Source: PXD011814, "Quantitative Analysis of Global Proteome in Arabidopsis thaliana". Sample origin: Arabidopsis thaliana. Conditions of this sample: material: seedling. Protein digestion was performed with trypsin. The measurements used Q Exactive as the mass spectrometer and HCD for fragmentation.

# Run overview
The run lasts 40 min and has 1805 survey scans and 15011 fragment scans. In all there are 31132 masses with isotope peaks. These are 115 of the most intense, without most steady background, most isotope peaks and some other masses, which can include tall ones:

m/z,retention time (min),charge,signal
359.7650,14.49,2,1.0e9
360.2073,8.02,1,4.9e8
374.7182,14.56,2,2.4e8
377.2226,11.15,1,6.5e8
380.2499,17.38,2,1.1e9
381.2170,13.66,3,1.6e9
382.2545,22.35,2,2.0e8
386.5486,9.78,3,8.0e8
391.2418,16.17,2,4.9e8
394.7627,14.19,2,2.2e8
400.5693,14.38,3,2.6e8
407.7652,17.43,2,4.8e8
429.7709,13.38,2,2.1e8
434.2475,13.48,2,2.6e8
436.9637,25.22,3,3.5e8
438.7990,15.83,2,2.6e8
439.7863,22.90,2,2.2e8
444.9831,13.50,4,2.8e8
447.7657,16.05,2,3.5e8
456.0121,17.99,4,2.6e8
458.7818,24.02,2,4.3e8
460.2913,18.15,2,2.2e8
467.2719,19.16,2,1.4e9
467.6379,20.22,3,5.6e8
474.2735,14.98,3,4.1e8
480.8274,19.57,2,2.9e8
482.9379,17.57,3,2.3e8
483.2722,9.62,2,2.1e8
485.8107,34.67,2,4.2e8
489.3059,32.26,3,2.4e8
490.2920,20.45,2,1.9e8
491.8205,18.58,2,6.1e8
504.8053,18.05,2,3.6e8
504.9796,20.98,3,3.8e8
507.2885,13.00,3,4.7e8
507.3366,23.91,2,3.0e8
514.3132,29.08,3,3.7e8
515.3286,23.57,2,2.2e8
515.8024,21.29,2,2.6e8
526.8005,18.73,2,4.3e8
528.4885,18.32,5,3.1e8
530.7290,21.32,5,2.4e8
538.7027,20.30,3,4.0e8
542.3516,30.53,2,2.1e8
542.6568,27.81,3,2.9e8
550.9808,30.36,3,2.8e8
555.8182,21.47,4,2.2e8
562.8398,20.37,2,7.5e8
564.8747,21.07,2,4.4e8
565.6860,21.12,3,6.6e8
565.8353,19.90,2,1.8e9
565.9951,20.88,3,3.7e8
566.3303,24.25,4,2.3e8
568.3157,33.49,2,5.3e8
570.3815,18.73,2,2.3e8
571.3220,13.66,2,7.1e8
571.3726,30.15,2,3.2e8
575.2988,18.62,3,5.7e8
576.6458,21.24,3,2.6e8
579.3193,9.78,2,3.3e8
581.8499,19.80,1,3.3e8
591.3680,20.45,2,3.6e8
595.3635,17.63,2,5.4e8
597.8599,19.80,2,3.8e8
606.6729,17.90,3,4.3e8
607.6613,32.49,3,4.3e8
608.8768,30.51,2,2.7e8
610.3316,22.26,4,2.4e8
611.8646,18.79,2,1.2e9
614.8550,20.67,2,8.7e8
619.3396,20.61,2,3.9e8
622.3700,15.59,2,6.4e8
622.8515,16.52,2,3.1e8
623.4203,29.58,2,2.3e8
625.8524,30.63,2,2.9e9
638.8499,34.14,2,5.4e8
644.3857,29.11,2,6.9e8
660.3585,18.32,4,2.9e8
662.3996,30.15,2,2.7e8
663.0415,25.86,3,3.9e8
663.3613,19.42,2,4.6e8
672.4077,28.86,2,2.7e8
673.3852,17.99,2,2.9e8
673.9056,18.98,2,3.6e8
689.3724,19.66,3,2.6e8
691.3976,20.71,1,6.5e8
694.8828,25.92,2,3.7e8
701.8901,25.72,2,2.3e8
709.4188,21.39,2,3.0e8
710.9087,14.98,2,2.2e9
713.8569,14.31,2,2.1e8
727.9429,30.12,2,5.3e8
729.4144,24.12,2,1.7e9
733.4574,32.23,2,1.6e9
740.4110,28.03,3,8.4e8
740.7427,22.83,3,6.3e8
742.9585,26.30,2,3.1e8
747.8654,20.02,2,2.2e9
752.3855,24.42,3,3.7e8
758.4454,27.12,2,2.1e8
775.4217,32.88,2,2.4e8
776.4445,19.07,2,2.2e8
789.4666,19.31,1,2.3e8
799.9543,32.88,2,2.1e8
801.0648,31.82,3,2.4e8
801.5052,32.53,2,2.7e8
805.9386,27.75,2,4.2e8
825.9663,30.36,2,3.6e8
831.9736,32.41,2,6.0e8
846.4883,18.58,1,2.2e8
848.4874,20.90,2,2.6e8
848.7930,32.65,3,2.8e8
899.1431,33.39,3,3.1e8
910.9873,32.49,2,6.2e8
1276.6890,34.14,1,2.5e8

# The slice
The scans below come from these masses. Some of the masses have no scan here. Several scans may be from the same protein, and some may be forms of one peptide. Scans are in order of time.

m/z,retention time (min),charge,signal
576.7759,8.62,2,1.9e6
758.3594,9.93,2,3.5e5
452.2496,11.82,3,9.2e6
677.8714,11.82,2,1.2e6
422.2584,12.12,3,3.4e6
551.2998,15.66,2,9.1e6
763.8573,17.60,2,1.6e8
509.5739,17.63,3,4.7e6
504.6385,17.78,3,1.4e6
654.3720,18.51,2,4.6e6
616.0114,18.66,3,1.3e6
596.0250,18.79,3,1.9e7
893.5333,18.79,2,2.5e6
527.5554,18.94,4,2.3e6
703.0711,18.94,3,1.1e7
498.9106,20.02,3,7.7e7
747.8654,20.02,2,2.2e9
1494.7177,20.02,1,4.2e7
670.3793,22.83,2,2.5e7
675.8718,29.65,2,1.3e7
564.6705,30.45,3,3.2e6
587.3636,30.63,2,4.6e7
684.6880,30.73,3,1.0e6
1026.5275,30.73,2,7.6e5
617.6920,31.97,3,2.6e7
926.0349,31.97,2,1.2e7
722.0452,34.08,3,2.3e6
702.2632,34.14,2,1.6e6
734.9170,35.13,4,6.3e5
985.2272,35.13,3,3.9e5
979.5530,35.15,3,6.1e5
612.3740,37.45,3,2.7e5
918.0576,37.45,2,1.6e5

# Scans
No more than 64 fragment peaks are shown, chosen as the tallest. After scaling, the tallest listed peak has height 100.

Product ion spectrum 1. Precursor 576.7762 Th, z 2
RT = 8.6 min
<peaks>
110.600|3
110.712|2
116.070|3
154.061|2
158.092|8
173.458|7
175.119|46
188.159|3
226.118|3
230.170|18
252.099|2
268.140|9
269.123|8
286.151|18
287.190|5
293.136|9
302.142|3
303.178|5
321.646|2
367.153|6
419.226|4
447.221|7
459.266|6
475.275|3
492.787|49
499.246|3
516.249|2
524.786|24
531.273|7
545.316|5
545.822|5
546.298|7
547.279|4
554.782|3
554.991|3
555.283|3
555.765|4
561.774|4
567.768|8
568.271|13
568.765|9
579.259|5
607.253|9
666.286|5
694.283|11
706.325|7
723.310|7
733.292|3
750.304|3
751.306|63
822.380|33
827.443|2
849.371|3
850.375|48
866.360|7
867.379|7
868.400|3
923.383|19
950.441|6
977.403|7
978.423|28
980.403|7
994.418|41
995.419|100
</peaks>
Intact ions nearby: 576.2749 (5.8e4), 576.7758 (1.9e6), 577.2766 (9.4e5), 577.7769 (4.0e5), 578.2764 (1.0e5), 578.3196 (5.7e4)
Best hit: [+229.1629]-GC[+57.0215]C[+57.0215]SGVQR (high, 99%)
Source protein: Non-specific lipid-transfer protein 5 (LTP5, Q9XFS7)
Labelled peaks:
158.092,y1-17
175.119,y1
230.170,tag ion
286.151,y2-17
287.190,b1
303.178,y2
419.226,a2
447.221,b2
459.266,y4
546.298,y5
567.768,parent-18^2
579.259,a3
607.253,b3
666.286,a4
694.283,b4
706.325,y6
723.310,a5
733.292,b5-18
751.306,b5
822.380,a6
850.375,b6
866.360,y7
950.441,a7
978.423,b7

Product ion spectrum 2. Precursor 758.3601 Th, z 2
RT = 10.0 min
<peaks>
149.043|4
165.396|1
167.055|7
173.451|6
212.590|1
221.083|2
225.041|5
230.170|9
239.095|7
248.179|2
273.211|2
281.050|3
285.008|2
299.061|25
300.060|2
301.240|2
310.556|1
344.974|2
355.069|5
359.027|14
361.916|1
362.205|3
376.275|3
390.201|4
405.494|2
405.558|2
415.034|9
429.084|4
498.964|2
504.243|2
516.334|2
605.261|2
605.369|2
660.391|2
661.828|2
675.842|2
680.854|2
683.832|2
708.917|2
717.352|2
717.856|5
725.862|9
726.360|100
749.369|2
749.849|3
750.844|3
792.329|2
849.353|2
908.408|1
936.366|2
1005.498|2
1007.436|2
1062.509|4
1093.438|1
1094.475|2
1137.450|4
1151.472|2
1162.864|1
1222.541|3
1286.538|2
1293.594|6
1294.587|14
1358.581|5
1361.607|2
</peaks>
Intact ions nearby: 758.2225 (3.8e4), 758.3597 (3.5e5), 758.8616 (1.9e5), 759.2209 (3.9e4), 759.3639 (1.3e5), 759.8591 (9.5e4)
Best hit: [+229.1629]-C[+57.0215]GGC[+57.0215]QGSGM[+15.9949]K[+229.1629] (fairly high, 90%)
Source protein: Chaperone protein dnaJ 3 (ATJ3, Q94AW8) (or a close relative)
Labelled peaks:
230.170,tag ion
362.205,a1
376.275,y1
390.201,b1
504.243,b3
516.334,y3-64
660.391,y5-64
726.360,parent-64^2
749.849,parent-17^2
792.329,b5
849.353,b6
1005.498,y8-64

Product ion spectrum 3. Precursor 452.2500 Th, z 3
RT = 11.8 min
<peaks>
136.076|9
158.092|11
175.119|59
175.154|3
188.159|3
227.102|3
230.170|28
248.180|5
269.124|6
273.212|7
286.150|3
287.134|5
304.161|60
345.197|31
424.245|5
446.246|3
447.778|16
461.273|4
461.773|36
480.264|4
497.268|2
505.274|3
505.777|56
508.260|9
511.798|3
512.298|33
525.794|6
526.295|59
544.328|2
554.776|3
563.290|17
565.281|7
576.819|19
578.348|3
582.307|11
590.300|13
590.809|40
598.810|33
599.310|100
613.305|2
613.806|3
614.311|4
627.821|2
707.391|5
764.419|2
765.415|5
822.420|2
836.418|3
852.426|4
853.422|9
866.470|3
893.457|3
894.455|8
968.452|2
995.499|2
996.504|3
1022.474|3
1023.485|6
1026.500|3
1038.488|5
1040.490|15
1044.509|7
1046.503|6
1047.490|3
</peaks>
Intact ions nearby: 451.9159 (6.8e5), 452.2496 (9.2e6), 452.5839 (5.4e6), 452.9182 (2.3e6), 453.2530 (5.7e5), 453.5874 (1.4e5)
Best hit: [+229.1629]-DYGK[+229.1629]EER (high, 99%)
Source protein: ATPase 2, plasma membrane-type (AHA2, P19456) (or a close relative)
Labelled peaks:
136.076,imm. Y
158.092,y1-17
175.119,y1
230.170,tag ion
286.150,y2-18
287.134,y2-17
304.161,y2
345.197,b1
424.245,y5^2
446.246,parent-18^3
461.773,b4^2
480.264,a2
497.268,y6-17^2
505.777,y6^2
508.260,b2
526.295,b5^2
544.328,internal GK[+229.1629]E
565.281,b3
578.348,internal YGK[+229.1629]
582.307,b6-17^2
707.391,internal YGK[+229.1629]E

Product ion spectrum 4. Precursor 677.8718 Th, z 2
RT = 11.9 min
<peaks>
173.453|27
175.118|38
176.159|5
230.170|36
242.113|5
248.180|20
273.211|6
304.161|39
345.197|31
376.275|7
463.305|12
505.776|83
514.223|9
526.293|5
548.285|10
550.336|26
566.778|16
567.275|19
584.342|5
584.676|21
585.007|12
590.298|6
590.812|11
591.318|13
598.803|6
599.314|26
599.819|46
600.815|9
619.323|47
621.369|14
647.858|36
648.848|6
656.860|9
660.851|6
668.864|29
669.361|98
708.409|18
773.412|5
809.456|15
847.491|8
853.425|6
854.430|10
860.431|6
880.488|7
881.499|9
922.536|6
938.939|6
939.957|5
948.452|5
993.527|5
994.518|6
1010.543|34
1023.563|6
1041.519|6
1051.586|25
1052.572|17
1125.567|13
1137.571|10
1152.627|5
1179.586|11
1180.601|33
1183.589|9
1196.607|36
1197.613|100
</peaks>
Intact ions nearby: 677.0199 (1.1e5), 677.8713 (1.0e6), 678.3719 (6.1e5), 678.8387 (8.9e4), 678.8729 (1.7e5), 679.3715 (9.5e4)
Same neutral mass as scan 3, at another charge and at about the same time. The peaks in common include scan 3's b1, b5^2, y1, y2 and y6^2.
Best hit: [+229.1629]-DYGK[+229.1629]EER (fairly high, 85%)
Source protein: ATPase 2, plasma membrane-type (AHA2, P19456) (or a close relative)
Labelled peaks:
175.118,y1
230.170,tag ion
304.161,y2
345.197,b1
505.776,y6^2
526.293,b5^2
590.812,b6^2
591.318,b6^2+i
668.864,parent-18^2
669.361,parent-17^2
922.536,b4
993.527,y6-17
1010.543,y6
1051.586,b5

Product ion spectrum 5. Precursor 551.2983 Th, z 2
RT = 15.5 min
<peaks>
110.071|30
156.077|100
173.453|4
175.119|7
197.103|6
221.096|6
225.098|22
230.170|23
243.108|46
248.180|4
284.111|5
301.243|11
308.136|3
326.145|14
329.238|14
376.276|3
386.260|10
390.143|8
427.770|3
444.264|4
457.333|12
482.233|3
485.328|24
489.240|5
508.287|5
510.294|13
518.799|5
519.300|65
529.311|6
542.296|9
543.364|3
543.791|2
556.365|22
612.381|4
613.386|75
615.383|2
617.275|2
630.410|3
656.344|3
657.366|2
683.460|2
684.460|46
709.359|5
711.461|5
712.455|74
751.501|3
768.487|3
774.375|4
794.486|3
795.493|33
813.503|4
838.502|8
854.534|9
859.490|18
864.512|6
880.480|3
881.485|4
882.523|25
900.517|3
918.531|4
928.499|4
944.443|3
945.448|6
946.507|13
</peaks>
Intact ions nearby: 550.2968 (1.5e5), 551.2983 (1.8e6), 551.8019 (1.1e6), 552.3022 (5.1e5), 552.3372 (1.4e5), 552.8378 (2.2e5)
Best hit: [+229.1629]-VGVAGVM[+15.9949]SH (high, 99%)
Source protein: Phosphoglycerate kinase 1, chloroplastic (PGK1, Q9LD57) (or a close relative)
Labelled peaks:
110.071,imm. H
156.077,y1
225.098,y2-18
230.170,tag ion
243.108,y2
301.243,a1
326.145,y3-64
329.238,b1
386.260,b2
390.143,y3
457.333,a3
482.233,y5-64
485.328,b3
519.300,parent-64^2
542.296,parent-18^2
556.365,b4
613.386,b5
617.275,y6
684.460,a6
709.359,y8-64
712.455,b6
795.493,b7-64
859.490,b7
882.523,b8-64

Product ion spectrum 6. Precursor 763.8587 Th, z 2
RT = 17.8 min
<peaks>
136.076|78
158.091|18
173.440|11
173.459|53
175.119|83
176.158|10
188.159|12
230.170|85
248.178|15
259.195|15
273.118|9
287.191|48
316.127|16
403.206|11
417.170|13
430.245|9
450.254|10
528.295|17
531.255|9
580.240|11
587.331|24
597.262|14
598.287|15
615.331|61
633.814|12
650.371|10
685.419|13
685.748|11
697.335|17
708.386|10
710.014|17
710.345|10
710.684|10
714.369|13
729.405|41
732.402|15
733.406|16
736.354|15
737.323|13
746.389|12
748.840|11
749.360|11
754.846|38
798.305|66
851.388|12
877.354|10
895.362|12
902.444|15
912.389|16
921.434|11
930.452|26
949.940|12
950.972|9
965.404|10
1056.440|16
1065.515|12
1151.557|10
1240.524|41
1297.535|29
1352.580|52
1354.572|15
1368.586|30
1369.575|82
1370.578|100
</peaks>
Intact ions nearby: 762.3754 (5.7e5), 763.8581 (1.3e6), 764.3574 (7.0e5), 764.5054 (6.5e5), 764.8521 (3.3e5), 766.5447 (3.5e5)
Best hit: [+229.1629]-GPSGSPW[+31.9898]YGSDR (fairly high, 90%)
Source protein: Chlorophyll a-b binding protein 2, chloroplastic (LHCB1.1, P0CJ48) (or a close relative)
Labelled peaks:
136.076,imm. Y
158.091,y1-17
175.119,y1
230.170,tag ion
259.195,a1
273.118,y2-17
287.191,b1
316.127,internal PW[+31.9898]
417.170,y4-17
528.295,b4
580.240,y5-17
587.331,a5
597.262,y5
615.331,b5
754.846,parent-18^2
798.305,y6-17
895.362,y7-17
912.389,y7
930.452,b7
1056.440,y9
1240.524,y11
1352.580,b11

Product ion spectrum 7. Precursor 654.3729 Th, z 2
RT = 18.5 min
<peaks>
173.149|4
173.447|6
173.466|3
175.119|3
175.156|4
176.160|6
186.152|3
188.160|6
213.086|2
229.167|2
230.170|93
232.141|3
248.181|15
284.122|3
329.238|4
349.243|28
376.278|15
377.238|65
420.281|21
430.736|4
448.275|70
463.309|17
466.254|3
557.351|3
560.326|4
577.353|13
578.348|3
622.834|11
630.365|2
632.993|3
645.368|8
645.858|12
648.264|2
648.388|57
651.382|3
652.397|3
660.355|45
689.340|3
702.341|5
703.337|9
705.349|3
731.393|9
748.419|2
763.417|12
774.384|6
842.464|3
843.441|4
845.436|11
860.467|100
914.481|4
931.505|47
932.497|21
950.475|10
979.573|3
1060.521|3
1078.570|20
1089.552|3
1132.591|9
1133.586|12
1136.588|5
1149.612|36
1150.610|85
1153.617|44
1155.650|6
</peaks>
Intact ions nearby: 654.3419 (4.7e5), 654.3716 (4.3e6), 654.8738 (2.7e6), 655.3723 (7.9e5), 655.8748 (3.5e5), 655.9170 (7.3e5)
Best hit: [+229.1629]-FAPDANSK[+229.1629] (high, 99%)
Source protein: Phosphoglycerate kinase 1, chloroplastic (PGK1, Q9LD57) (or a close relative)
Labelled peaks:
213.086,internal PD
230.170,tag ion
284.122,internal APD
349.243,a1
376.278,y1
377.238,b1
420.281,a2
430.736,y6^2
448.275,b2
463.309,y2
466.254,y7^2
560.326,y3-17
577.353,y3
645.368,parent-18^2
645.858,parent-17^2
648.388,y4
660.355,b4
731.393,b5
763.417,y5
842.464,y6-18
843.441,y6-17
845.436,b6
860.467,y6
914.481,y7-17
931.505,y7

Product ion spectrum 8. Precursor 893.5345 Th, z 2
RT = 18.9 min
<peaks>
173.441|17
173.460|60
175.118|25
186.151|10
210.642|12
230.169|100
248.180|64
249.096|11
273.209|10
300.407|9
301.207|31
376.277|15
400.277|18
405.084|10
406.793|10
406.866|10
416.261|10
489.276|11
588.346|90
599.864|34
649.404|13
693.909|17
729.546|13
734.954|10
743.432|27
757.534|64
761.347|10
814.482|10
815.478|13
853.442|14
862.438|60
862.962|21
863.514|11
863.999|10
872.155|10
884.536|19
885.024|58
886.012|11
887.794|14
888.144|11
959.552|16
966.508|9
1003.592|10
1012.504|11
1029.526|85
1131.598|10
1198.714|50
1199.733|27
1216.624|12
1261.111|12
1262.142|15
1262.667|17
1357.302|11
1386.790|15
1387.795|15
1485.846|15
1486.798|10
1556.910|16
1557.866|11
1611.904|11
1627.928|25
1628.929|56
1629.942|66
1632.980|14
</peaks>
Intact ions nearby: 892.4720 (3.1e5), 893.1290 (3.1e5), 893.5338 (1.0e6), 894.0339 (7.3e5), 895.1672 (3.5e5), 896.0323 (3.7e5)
Best hit: [+229.1629]-AVK[+229.1629]PAASDVLGSGR (fairly high, 90%)
Source protein: a variant or close relative of Chlorophyll a-b binding protein 2, chloroplastic (LHCB1.1, P0CJ48)
Labelled peaks:
175.118,y1
230.169,tag ion
273.209,a1
301.207,b1
400.277,b2
489.276,y5
588.346,y6
599.864,b8^2
649.404,b9^2
693.909,y12^2
729.546,a3
743.432,y13^2
757.534,b3
884.536,parent-18^2
885.024,parent-17^2
1012.504,y11-17
1029.526,y11
1198.714,b8
1386.790,y12
1387.795,y12+i
1485.846,y13

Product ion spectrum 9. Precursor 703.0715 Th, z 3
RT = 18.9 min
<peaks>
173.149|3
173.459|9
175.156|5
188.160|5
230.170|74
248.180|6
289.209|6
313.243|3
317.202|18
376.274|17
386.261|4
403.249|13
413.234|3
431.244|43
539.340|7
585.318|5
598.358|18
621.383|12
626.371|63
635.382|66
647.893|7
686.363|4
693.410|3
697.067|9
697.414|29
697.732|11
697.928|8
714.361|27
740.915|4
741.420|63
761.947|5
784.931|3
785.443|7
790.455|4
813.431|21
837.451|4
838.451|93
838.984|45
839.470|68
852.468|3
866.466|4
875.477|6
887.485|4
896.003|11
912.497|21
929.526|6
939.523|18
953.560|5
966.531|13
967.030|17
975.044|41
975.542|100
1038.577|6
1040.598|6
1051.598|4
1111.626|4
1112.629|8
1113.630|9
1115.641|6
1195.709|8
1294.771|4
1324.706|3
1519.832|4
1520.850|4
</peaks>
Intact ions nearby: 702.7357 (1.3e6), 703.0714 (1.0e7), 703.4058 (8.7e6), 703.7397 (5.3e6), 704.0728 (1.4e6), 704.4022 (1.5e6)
Best hit: [+229.1629]-SNPGEVVK[+229.1629]PDSYK[+229.1629] (high, 99%)
Source protein: Chaperone protein dnaJ 3 (ATJ3, Q94AW8)
Labelled peaks:
230.170,tag ion
289.209,a1
317.202,b1
376.274,y1
403.249,a2
413.234,b2-18
431.244,b2
539.340,y2
585.318,b4
598.358,y6^2
626.371,y3
635.382,b8^2
647.893,y7^2
686.363,a5
697.067,parent-18^3
714.361,b5
741.420,b10^2
761.947,y9^2
784.931,b11^2
790.455,y10^2
813.431,b6
838.451,y5
838.984,y11^2
866.466,b12^2
887.485,y12-17^2
896.003,y12^2
912.497,b7
1195.709,y6
1294.771,y7

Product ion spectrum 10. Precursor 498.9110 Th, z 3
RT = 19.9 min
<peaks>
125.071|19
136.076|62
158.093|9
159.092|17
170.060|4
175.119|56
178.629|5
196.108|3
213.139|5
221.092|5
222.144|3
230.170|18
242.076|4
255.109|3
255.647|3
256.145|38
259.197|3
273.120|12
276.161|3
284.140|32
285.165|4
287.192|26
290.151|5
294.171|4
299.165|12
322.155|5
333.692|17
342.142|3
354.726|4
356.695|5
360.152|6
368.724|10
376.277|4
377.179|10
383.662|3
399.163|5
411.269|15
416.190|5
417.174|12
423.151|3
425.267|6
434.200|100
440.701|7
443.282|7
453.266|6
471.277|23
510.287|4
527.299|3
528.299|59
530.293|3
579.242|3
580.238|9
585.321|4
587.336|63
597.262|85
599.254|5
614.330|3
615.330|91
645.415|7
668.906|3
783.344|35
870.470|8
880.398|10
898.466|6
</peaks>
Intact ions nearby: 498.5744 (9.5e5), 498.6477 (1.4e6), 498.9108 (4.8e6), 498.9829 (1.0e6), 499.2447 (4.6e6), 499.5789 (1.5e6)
Against scan 6, the neutral mass is about 31.99 Da lighter. Shared peaks include that scan's b1, b4, b5, y1 and y5. Moved by the same mass: that scan's b7 to 898.466, y7 to 880.398.
Best hit: [+229.1629]-GPSGSPWYGSDR (high, 99%)
Source protein: Chlorophyll a-b binding protein 2, chloroplastic (LHCB1.1, P0CJ48) (or a close relative)
Labelled peaks:
136.076,imm. Y
158.093,y1-17
159.092,imm. W
175.119,y1
221.092,internal YG
230.170,tag ion
256.145,internal PW-28
259.197,a1
273.120,y2-17
284.140,internal PW
287.192,b1
360.152,y3-17
377.179,y3
383.662,y6-17^2
416.190,y4-18
417.174,y4-17
423.151,internal YGSD
434.200,y4
440.701,y7^2
443.282,a3
453.266,b3-18
471.277,b3
510.287,b4-18
528.299,b4
580.238,y5-17
587.336,a5
597.262,y5
615.330,b5
783.344,y6
870.470,a7
880.398,y7
898.466,b7

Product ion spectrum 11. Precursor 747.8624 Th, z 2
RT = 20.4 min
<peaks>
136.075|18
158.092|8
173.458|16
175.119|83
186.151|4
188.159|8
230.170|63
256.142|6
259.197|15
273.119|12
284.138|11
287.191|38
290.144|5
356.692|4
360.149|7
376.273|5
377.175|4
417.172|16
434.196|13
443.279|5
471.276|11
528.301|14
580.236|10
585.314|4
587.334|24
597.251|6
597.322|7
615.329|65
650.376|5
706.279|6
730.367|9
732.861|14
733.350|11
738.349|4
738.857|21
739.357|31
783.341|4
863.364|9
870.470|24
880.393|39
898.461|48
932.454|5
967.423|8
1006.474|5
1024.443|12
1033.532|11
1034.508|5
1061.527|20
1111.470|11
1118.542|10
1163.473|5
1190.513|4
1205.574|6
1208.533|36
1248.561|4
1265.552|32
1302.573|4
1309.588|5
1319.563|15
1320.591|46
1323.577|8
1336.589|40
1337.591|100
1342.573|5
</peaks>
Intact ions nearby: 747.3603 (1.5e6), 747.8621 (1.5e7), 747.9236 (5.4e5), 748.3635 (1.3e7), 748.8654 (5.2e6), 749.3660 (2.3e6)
Same neutral mass as scan 10, at another charge and at about the same time. The peaks in common include that scan's b4, b5, b7, y1, y3, y4, y6 and y7.
Best hit: [+229.1629]-GPSGSPWYGSDR (high, 99%)
Source protein: Chlorophyll a-b binding protein 2, chloroplastic (LHCB1.1, P0CJ48) (or a close relative)
Labelled peaks:
136.075,imm. Y
158.092,y1-17
175.119,y1
230.170,tag ion
256.142,internal PW-28
259.197,a1
273.119,y2-17
284.138,internal PW
287.191,b1
290.144,y2
360.149,y3-17
377.175,y3
417.172,y4-17
434.196,y4
443.279,a3
471.276,b3
528.301,b4
580.236,y5-17
587.334,a5
597.322,b5-18
615.329,b5
706.279,internal PWYGSD
738.857,parent-18^2
739.357,parent-17^2
783.341,y6
863.364,y7-17
870.470,a7
880.393,y7
898.461,b7
967.423,y8
1024.443,y9
1033.532,a8
1061.527,b8
1111.470,y10
1118.542,b9
1190.513,y11-18
1205.574,b10
1208.533,y11
1302.573,b11-18
1320.591,b11

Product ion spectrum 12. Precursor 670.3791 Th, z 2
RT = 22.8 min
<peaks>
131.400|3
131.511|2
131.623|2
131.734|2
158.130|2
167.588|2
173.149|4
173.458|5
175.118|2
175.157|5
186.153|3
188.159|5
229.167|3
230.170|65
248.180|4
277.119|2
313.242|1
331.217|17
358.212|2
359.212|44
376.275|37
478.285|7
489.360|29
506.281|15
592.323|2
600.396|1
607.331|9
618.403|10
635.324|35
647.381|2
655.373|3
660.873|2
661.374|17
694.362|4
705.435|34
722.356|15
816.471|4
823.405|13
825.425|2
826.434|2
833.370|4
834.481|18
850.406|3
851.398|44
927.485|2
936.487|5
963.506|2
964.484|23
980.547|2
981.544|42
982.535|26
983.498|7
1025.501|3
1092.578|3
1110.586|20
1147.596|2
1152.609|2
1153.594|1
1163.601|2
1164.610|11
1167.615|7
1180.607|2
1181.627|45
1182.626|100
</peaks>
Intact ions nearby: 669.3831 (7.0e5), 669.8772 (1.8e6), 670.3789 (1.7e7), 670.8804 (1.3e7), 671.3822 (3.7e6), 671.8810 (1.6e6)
Best hit: [+229.1629]-EFESELK[+229.1629] (high, 99%)
Source protein: Sec-independent protein translocase protein TATA, chloroplastic (TATA, Q9LKU2)
Labelled peaks:
230.170,tag ion
277.119,internal FE
331.217,a1
359.212,b1
376.275,y1
478.285,a2
489.360,y2
506.281,b2
600.396,y3-18
607.331,a3
618.403,y3
635.324,b3
661.374,parent-18^2
694.362,a4
705.435,y4
722.356,b4
816.471,y5-18
823.405,a5
834.481,y5
851.398,b5
936.487,a6
964.484,b6
981.544,y6

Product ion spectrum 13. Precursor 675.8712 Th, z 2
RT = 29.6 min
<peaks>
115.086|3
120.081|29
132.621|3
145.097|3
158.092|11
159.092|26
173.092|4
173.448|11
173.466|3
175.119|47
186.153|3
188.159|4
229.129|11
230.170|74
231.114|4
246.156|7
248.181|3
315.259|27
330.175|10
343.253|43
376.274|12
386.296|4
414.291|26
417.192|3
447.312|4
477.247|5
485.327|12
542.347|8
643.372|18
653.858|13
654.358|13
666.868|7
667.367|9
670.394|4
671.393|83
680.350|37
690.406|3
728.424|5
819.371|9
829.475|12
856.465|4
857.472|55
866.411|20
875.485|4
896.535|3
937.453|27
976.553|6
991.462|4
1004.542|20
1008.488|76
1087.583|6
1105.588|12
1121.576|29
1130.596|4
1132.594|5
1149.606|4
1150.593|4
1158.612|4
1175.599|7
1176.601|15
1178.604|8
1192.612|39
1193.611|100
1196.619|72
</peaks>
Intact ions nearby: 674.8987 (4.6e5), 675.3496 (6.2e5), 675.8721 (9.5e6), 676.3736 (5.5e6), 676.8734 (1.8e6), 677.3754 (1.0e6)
Best hit: [+229.1629]-LAAGEWFTAR (high, 99%)
Source protein: hypothetical protein (AT9943_LOCUS12050, A0A7G2EPN7)
Labelled peaks:
120.081,imm. F
145.097,internal TA-28
158.092,y1-17
159.092,imm. W
173.092,internal TA
175.119,y1
229.129,y2-17
230.170,tag ion
246.156,y2
315.259,a1
330.175,y3-17
343.253,b1
386.296,a2
414.291,b2
477.247,y4-17
485.327,b3
542.347,b4
666.868,parent-18^2
667.367,parent-18^2+i
671.393,b5
680.350,y5
829.475,a6
857.472,b6
866.411,y7
937.453,y8
991.462,y9-17
1004.542,b7
1008.488,y9
1087.583,b8-18
1105.588,b8
1158.612,b9-18

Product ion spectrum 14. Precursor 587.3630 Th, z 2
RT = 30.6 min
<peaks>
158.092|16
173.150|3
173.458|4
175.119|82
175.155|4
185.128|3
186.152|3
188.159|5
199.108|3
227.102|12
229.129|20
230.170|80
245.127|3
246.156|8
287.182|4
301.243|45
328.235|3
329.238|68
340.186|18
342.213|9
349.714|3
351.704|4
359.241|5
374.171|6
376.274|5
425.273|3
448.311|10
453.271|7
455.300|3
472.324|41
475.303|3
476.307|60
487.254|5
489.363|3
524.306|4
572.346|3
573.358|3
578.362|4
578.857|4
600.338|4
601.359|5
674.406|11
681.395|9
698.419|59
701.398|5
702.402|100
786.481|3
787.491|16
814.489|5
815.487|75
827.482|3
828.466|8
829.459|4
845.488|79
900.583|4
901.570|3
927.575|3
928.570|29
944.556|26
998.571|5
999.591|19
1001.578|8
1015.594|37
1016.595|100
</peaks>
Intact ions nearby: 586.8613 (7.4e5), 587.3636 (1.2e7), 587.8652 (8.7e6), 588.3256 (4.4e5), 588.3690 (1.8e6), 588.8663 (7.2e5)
Best hit: [+229.1629]-VFPELLAR (high, 99%)
Source protein: Chlorophyll a-b binding protein 2, chloroplastic (LHCB1.1, P0CJ48) (or a close relative)
Labelled peaks:
158.092,y1-17
175.119,y1
185.128,internal LA
199.108,internal PE-28
227.102,internal PE
229.129,y2-17
230.170,tag ion
245.127,internal FP
246.156,y2
301.243,a1
329.238,b1
340.186,internal PEL
342.213,y3-17
349.714,y6^2
359.241,y3
374.171,internal FPE
448.311,a2
453.271,internal PELL
455.300,y4-17
472.324,y4
476.307,b2
487.254,internal FPEL
524.306,internal PELLA
573.358,b3
578.362,parent-18^2
674.406,a4
681.395,y6-17
698.419,y6
702.402,b4
787.491,a5
815.487,b5
827.482,y7-18
828.466,y7-17
845.488,y7
928.570,b6

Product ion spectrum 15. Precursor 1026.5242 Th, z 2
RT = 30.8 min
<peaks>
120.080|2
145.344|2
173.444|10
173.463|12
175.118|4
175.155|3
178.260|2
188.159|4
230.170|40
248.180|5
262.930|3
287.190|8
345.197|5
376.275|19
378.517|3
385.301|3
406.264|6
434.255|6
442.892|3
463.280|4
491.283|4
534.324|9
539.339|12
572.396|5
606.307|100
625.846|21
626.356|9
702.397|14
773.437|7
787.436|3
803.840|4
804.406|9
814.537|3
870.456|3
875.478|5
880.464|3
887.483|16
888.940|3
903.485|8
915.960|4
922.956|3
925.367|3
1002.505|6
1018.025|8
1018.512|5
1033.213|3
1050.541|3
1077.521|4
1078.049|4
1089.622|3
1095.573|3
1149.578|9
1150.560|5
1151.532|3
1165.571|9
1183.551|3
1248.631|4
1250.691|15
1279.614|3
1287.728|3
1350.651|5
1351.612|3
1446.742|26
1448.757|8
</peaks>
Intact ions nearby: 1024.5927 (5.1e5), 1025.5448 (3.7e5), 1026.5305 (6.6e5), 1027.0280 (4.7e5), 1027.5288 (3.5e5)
Best hit: [+229.1629]-GFGDPTVFDNAYYK[+229.1629] (high, 99%)
Source protein: Putative L-ascorbate peroxidase 6 (APX6, Q8GY91)
Labelled peaks:
120.080,imm. F
230.170,tag ion
287.190,b1
376.275,y1
406.264,a2
434.255,b2
463.280,a3
491.283,b3
539.339,y2
606.307,b4
702.397,y3
773.437,y4
804.406,b6
870.456,y5-17
875.478,a7
887.483,y5
903.485,b7
1002.505,y6
1018.025,parent-17^2
1050.541,b8
1149.578,y7
1165.571,b9
1248.631,y8
1279.614,b10
1350.651,b11
1446.742,y10

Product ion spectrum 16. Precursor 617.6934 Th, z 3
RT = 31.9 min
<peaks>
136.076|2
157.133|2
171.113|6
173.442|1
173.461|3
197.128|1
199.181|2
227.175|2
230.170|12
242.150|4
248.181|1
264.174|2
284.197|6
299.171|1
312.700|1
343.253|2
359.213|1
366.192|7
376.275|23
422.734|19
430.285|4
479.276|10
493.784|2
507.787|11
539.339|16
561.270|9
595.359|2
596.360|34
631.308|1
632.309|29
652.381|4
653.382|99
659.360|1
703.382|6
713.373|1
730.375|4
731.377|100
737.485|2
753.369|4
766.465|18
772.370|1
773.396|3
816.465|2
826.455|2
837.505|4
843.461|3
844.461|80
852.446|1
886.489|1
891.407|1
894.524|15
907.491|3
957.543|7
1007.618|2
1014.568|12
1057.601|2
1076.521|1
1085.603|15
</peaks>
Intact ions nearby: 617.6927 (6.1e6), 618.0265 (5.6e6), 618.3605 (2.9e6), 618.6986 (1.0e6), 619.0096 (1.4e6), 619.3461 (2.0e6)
Best hit: [+229.1629]-ESDAVLLGAIGGYK[+229.1629] (high, 99%)
Source protein: 3-isopropylmalate dehydrogenase 2, chloroplastic (IMDH2, P93832)
Labelled peaks:
136.076,imm. Y
171.113,internal AV
199.181,internal LL-28
227.175,internal LL
230.170,tag ion
242.150,internal LGA
284.197,internal AVL
299.171,internal GAIG
359.213,b1
376.275,y1
539.339,y2
561.270,b3
596.360,y3
632.309,b4
653.382,y4
703.382,a5
713.373,b5-18
731.377,b5
766.465,y5
816.465,a6
826.455,b6-18
837.505,y6
844.461,b6
894.524,y7
957.543,b7
1014.568,b8
1085.603,b9

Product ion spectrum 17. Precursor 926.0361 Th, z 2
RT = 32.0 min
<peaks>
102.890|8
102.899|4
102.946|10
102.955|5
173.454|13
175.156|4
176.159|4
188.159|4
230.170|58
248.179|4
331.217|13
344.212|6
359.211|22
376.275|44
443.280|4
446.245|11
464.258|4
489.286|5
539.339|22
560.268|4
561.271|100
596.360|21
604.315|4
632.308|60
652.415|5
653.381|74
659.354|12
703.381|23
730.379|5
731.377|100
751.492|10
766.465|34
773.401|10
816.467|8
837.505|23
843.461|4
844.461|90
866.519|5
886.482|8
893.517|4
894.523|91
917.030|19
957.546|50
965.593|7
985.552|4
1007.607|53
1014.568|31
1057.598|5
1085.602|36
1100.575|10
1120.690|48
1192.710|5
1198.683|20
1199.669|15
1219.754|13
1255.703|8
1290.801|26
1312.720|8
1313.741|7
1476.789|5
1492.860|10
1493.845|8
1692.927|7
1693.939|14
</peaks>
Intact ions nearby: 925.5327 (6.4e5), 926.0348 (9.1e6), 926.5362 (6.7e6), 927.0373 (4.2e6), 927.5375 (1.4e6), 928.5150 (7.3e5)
The same neutral mass as scan 16, in a different charge state and at about the same time. The peaks in common include scan 16's b9, y1, y2, y3, y4, y5, y6 and y7.
Best hit: [+229.1629]-ESDAVLLGAIGGYK[+229.1629] (high, 99%)
Source protein: 3-isopropylmalate dehydrogenase 2, chloroplastic (IMDH2, P93832)
Labelled peaks:
230.170,tag ion
331.217,a1
359.211,b1
376.275,y1
446.245,b2
539.339,y2
561.271,b3
596.360,y3
604.315,a4
632.308,b4
653.381,y4
703.381,a5
731.377,b5
766.465,y5
816.467,a6
837.505,y6
844.461,b6
894.523,y7
917.030,parent-18^2
957.546,b7
1007.607,y8
1014.568,b8
1085.602,b9
1120.690,y9
1198.683,b10
1219.754,y10
1255.703,b11
1290.801,y11
1312.720,b12
1492.860,y13

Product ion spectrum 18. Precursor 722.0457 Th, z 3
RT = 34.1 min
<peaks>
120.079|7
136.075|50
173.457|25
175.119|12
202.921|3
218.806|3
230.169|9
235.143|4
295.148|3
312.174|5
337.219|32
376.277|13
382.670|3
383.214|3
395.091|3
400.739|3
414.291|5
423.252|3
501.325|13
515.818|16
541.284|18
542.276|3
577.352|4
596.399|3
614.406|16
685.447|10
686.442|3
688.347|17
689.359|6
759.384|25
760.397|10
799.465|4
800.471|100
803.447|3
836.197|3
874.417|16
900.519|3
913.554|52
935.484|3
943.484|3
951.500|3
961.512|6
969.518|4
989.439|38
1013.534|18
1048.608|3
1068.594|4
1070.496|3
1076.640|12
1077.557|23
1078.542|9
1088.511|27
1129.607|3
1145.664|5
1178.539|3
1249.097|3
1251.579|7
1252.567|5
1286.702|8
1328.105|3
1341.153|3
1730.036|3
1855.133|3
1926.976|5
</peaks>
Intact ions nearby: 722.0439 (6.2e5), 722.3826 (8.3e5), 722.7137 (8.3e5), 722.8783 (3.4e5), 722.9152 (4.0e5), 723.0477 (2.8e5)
Best hit: [+229.1629]-LASLADLYVN[+0.9840]DAFGTAHR (high, 99%)
Source protein: Phosphoglycerate kinase 1, chloroplastic (PGK1, Q9LD57) (or a close relative)
Labelled peaks:
120.079,imm. F
136.075,imm. Y
175.119,y1
230.169,tag ion
295.148,y2-17
312.174,y2
383.214,y3
414.291,b2
501.325,b3
541.284,y5
596.399,b4-18
614.406,b4
685.447,b5
688.347,y6
759.384,y7
800.471,b6
874.417,y8
913.554,b7
989.439,y9
1070.496,y10-18
1088.511,y10
1251.579,y11

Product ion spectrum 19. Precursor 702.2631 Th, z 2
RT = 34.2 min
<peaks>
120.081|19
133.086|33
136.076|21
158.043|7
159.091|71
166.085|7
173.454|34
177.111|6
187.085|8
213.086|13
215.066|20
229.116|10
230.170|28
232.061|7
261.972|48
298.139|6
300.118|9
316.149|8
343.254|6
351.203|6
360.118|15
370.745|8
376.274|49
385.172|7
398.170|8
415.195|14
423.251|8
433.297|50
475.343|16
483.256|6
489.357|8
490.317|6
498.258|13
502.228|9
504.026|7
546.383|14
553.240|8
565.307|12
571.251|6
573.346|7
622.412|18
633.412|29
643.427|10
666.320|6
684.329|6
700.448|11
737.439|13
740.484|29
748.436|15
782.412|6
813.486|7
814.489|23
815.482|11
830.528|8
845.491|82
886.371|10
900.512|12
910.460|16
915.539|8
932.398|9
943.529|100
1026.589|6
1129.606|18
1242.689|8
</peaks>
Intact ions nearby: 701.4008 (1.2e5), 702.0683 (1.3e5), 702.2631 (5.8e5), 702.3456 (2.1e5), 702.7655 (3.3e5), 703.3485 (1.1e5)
Best hit: no reliable match

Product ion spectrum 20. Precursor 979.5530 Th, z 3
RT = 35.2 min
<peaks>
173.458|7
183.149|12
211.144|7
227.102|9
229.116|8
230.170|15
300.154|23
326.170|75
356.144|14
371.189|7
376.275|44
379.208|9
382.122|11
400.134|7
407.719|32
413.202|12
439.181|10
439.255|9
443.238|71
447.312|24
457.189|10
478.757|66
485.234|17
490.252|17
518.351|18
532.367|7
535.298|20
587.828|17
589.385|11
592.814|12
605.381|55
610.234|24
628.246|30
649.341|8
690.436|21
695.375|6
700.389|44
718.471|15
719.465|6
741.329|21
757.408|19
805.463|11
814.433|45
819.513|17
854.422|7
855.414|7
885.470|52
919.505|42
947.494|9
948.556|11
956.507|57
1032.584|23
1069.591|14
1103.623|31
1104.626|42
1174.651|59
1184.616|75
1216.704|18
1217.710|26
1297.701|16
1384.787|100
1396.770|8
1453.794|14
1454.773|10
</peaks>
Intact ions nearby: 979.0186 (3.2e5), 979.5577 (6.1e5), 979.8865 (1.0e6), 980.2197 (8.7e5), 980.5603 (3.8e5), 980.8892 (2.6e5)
Best hit: [+229.1629]-EMPIGGAALDLVGVPLPEETISAAK[+229.1629] (high, 99%)
Source protein: 3-isopropylmalate dehydrogenase 2, chloroplastic (IMDH2, P93832)
Labelled peaks:
183.149,internal PI-28
211.144,internal PI
227.102,internal PE
229.116,internal LD
230.170,tag ion
300.154,internal ALD
356.144,internal PEE
376.275,y1
447.312,y2
457.189,internal PEET
490.252,b2
518.351,y3
587.828,y9^2
605.381,y4
700.389,b4
718.471,y5
757.408,b5
814.433,b6
819.513,y6
885.470,b7
948.556,y7
956.507,b8
1069.591,b9
1174.651,y9
1184.616,b10
1297.701,b11
1384.787,y11
1396.770,b12
1453.794,b13

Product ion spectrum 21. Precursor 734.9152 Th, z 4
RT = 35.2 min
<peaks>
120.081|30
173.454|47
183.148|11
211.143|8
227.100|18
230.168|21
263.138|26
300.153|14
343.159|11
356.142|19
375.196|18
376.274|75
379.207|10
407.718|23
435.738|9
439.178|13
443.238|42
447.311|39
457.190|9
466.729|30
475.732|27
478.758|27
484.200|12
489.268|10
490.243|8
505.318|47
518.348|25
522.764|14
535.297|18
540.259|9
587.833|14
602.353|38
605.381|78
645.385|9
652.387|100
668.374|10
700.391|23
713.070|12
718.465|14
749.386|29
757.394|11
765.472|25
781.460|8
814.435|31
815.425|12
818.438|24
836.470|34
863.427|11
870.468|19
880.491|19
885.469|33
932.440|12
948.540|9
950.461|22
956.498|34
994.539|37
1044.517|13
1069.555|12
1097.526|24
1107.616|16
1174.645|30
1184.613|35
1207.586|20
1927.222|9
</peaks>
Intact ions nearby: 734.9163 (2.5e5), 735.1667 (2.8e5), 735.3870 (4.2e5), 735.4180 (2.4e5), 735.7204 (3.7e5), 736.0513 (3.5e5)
The same neutral mass as scan 20, at another charge and at about the same time. Recurring here: scan 20's y1, y2, y3, y4, y5, y7, y9 and y9^2.
Best hit: [+229.1629]-EMPIGGAALDLVGVPLPEETISAAK[+229.1629] (high, 99%)
Source protein: 3-isopropylmalate dehydrogenase 2, chloroplastic (IMDH2, P93832)
Labelled peaks:
230.168,tag ion
300.153,internal ALD
356.142,internal PEE
376.274,y1
447.311,y2
457.190,internal PEET
518.348,y3
587.833,y9^2
605.381,y4
700.391,b4
718.465,y5
814.435,b6
885.469,b7
948.540,y7
956.498,b8
1174.645,y9
1184.613,b10

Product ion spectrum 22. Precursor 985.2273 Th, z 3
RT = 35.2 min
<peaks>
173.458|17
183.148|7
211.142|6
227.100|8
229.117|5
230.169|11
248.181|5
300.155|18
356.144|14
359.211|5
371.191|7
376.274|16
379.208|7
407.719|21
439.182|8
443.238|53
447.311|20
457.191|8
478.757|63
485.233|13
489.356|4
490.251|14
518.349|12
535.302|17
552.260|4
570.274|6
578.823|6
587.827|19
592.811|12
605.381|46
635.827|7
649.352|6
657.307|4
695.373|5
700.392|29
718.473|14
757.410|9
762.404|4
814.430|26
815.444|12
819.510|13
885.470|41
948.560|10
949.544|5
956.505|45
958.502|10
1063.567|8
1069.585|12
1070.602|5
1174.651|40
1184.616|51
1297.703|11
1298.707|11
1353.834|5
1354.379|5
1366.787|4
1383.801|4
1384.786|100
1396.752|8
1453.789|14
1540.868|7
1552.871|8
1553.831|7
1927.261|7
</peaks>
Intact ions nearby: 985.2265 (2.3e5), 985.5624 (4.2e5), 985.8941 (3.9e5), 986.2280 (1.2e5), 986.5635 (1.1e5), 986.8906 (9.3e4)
Best hit: [+229.1629]-EMPIGGAALDLVGVP[+15.9949]LPEETISAAK[+229.1629] via the M+1 peak (fairly high, 90%)
Source protein: 3-isopropylmalate dehydrogenase 2, chloroplastic (IMDH2, P93832)
Labelled peaks:
183.148,internal PI-28
211.142,internal PI
227.100,internal PE
229.117,internal LD
230.169,tag ion
300.155,internal ALD
356.144,internal PEE
359.211,b1
371.191,internal AALD
376.274,y1
447.311,y2
457.191,internal PEET
490.251,b2
518.349,y3
570.274,internal PEETI
578.823,y9-18^2
587.827,y9^2
605.381,y4
657.307,internal PEETIS
700.392,b4
718.473,y5
757.410,b5
814.430,b6
819.510,y6
885.470,b7
948.560,y7
956.505,b8
1069.585,b9
1174.651,y9
1184.616,b10
1297.703,b11
1298.707,b11+i
1396.752,b12
1453.789,b13
1552.871,b14

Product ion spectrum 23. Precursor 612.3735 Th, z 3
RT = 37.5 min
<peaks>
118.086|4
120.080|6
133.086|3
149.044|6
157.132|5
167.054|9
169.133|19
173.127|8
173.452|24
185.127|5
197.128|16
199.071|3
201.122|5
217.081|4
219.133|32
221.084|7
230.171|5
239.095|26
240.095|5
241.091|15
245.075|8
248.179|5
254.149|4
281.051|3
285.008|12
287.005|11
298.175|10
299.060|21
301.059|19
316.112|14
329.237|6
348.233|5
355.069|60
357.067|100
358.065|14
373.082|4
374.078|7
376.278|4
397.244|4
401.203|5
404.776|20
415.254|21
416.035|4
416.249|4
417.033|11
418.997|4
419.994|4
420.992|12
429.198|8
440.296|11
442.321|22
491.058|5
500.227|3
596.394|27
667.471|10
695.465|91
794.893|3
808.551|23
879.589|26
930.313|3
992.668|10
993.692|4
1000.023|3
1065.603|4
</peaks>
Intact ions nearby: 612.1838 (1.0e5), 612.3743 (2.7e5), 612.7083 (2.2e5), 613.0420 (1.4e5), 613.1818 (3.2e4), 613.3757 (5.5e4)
Best hit: [+229.1629]-VLPGVIALDEAIPVTV (high, 99%)
Source protein: Phosphoglycerate kinase 1, chloroplastic (PGK1, Q9LD57)
Labelled peaks:
118.086,y1
201.122,y2-18
219.133,y2
230.171,tag ion
254.149,internal PGV
298.175,internal PVT
316.112,internal DEA
329.237,b1
397.244,y4-18
415.254,y4
429.198,internal ALDE
442.321,b2
596.394,b4
667.471,a5
695.465,b5
808.551,b6
879.589,b7
992.668,b8

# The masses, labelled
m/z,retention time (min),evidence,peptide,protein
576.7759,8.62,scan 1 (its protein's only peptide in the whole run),[+229.1629]-GC[+57.0215]C[+57.0215]SGVQR,LTP5 (rests on one peptide)
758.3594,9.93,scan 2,[+229.1629]-C[+57.0215]GGC[+57.0215]QGSGM[+15.9949]K[+229.1629],ATJ3 (or a close relative)
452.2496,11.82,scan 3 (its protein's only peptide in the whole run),[+229.1629]-DYGK[+229.1629]EER,AHA2 (or a close relative) (rests on one peptide)
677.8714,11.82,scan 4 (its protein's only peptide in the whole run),[+229.1629]-DYGK[+229.1629]EER,AHA2 (or a close relative) (rests on one peptide)
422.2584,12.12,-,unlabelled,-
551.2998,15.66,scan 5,[+229.1629]-VGVAGVM[+15.9949]SH,PGK1 (or a close relative)
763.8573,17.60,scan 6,[+229.1629]-GPSGSPW[+31.9898]YGSDR,LHCB1.1 (or a close relative)
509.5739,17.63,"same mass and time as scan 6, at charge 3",[+229.1629]-GPSGSPW[+31.9898]YGSDR,LHCB1.1 (or a close relative)
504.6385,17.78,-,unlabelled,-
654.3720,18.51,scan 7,[+229.1629]-FAPDANSK[+229.1629],PGK1 (or a close relative)
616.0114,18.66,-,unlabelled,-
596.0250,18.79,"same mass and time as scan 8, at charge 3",[+229.1629]-AVK[+229.1629]PAASDVLGSGR,a variant or close relative of LHCB1.1
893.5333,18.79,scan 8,[+229.1629]-AVK[+229.1629]PAASDVLGSGR,a variant or close relative of LHCB1.1
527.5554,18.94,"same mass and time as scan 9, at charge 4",[+229.1629]-SNPGEVVK[+229.1629]PDSYK[+229.1629],ATJ3
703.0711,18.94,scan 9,[+229.1629]-SNPGEVVK[+229.1629]PDSYK[+229.1629],ATJ3
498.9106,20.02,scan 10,[+229.1629]-GPSGSPWYGSDR,LHCB1.1 (or a close relative)
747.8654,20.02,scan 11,[+229.1629]-GPSGSPWYGSDR,LHCB1.1 (or a close relative)
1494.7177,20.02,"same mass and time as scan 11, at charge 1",[+229.1629]-GPSGSPWYGSDR,LHCB1.1 (or a close relative)
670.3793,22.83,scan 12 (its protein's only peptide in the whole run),[+229.1629]-EFESELK[+229.1629],TATA (rests on one peptide)
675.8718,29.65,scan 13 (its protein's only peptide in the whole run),[+229.1629]-LAAGEWFTAR,hypothetical protein (A0A7G2EPN7) (rests on one peptide)
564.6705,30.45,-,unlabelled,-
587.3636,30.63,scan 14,[+229.1629]-VFPELLAR,LHCB1.1 (or a close relative)
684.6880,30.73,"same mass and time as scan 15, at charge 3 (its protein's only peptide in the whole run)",[+229.1629]-GFGDPTVFDNAYYK[+229.1629],APX6 (rests on one peptide)
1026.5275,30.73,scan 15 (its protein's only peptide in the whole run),[+229.1629]-GFGDPTVFDNAYYK[+229.1629],APX6 (rests on one peptide)
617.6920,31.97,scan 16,[+229.1629]-ESDAVLLGAIGGYK[+229.1629],IMDH2
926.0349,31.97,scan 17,[+229.1629]-ESDAVLLGAIGGYK[+229.1629],IMDH2
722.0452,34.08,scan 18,[+229.1629]-LASLADLYVN[+0.9840]DAFGTAHR,PGK1 (or a close relative)
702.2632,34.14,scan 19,unlabelled,-
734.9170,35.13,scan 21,[+229.1629]-EMPIGGAALDLVGVPLPEETISAAK[+229.1629],IMDH2
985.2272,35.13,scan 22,[+229.1629]-EMPIGGAALDLVGVP[+15.9949]LPEETISAAK[+229.1629] via the M+1 peak,IMDH2
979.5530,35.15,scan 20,[+229.1629]-EMPIGGAALDLVGVPLPEETISAAK[+229.1629],IMDH2
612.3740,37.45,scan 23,[+229.1629]-VLPGVIALDEAIPVTV,PGK1
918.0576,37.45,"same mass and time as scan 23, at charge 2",[+229.1629]-VLPGVIALDEAIPVTV,PGK1

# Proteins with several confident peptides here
- Scans 2 and 9: 2 peptides of Chaperone protein dnaJ 3 (ATJ3, Q94AW8). These scans cover residues 164-173 and 303-315 of its 420 residues. 1 of the peptides could also come from a close relative.
- Scans 5, 7, 18 and 23: 4 peptides of Phosphoglycerate kinase 1, chloroplastic (PGK1, Q9LD57). These scans cover residues 213-230, 352-359, 442-450 and 466-481 of its 481 residues. 3 of the peptides could also come from a close relative.
- Scans 6, 8, 10, 11 and 14: 3 peptides of Chlorophyll a-b binding protein 2, chloroplastic (LHCB1.1, P0CJ48) or of its close relatives.
- Scans 16, 17, 20, 21 and 22: 2 peptides of 3-isopropylmalate dehydrogenase 2, chloroplastic (IMDH2, P93832). These scans cover residues 80-118 of its 405 residues.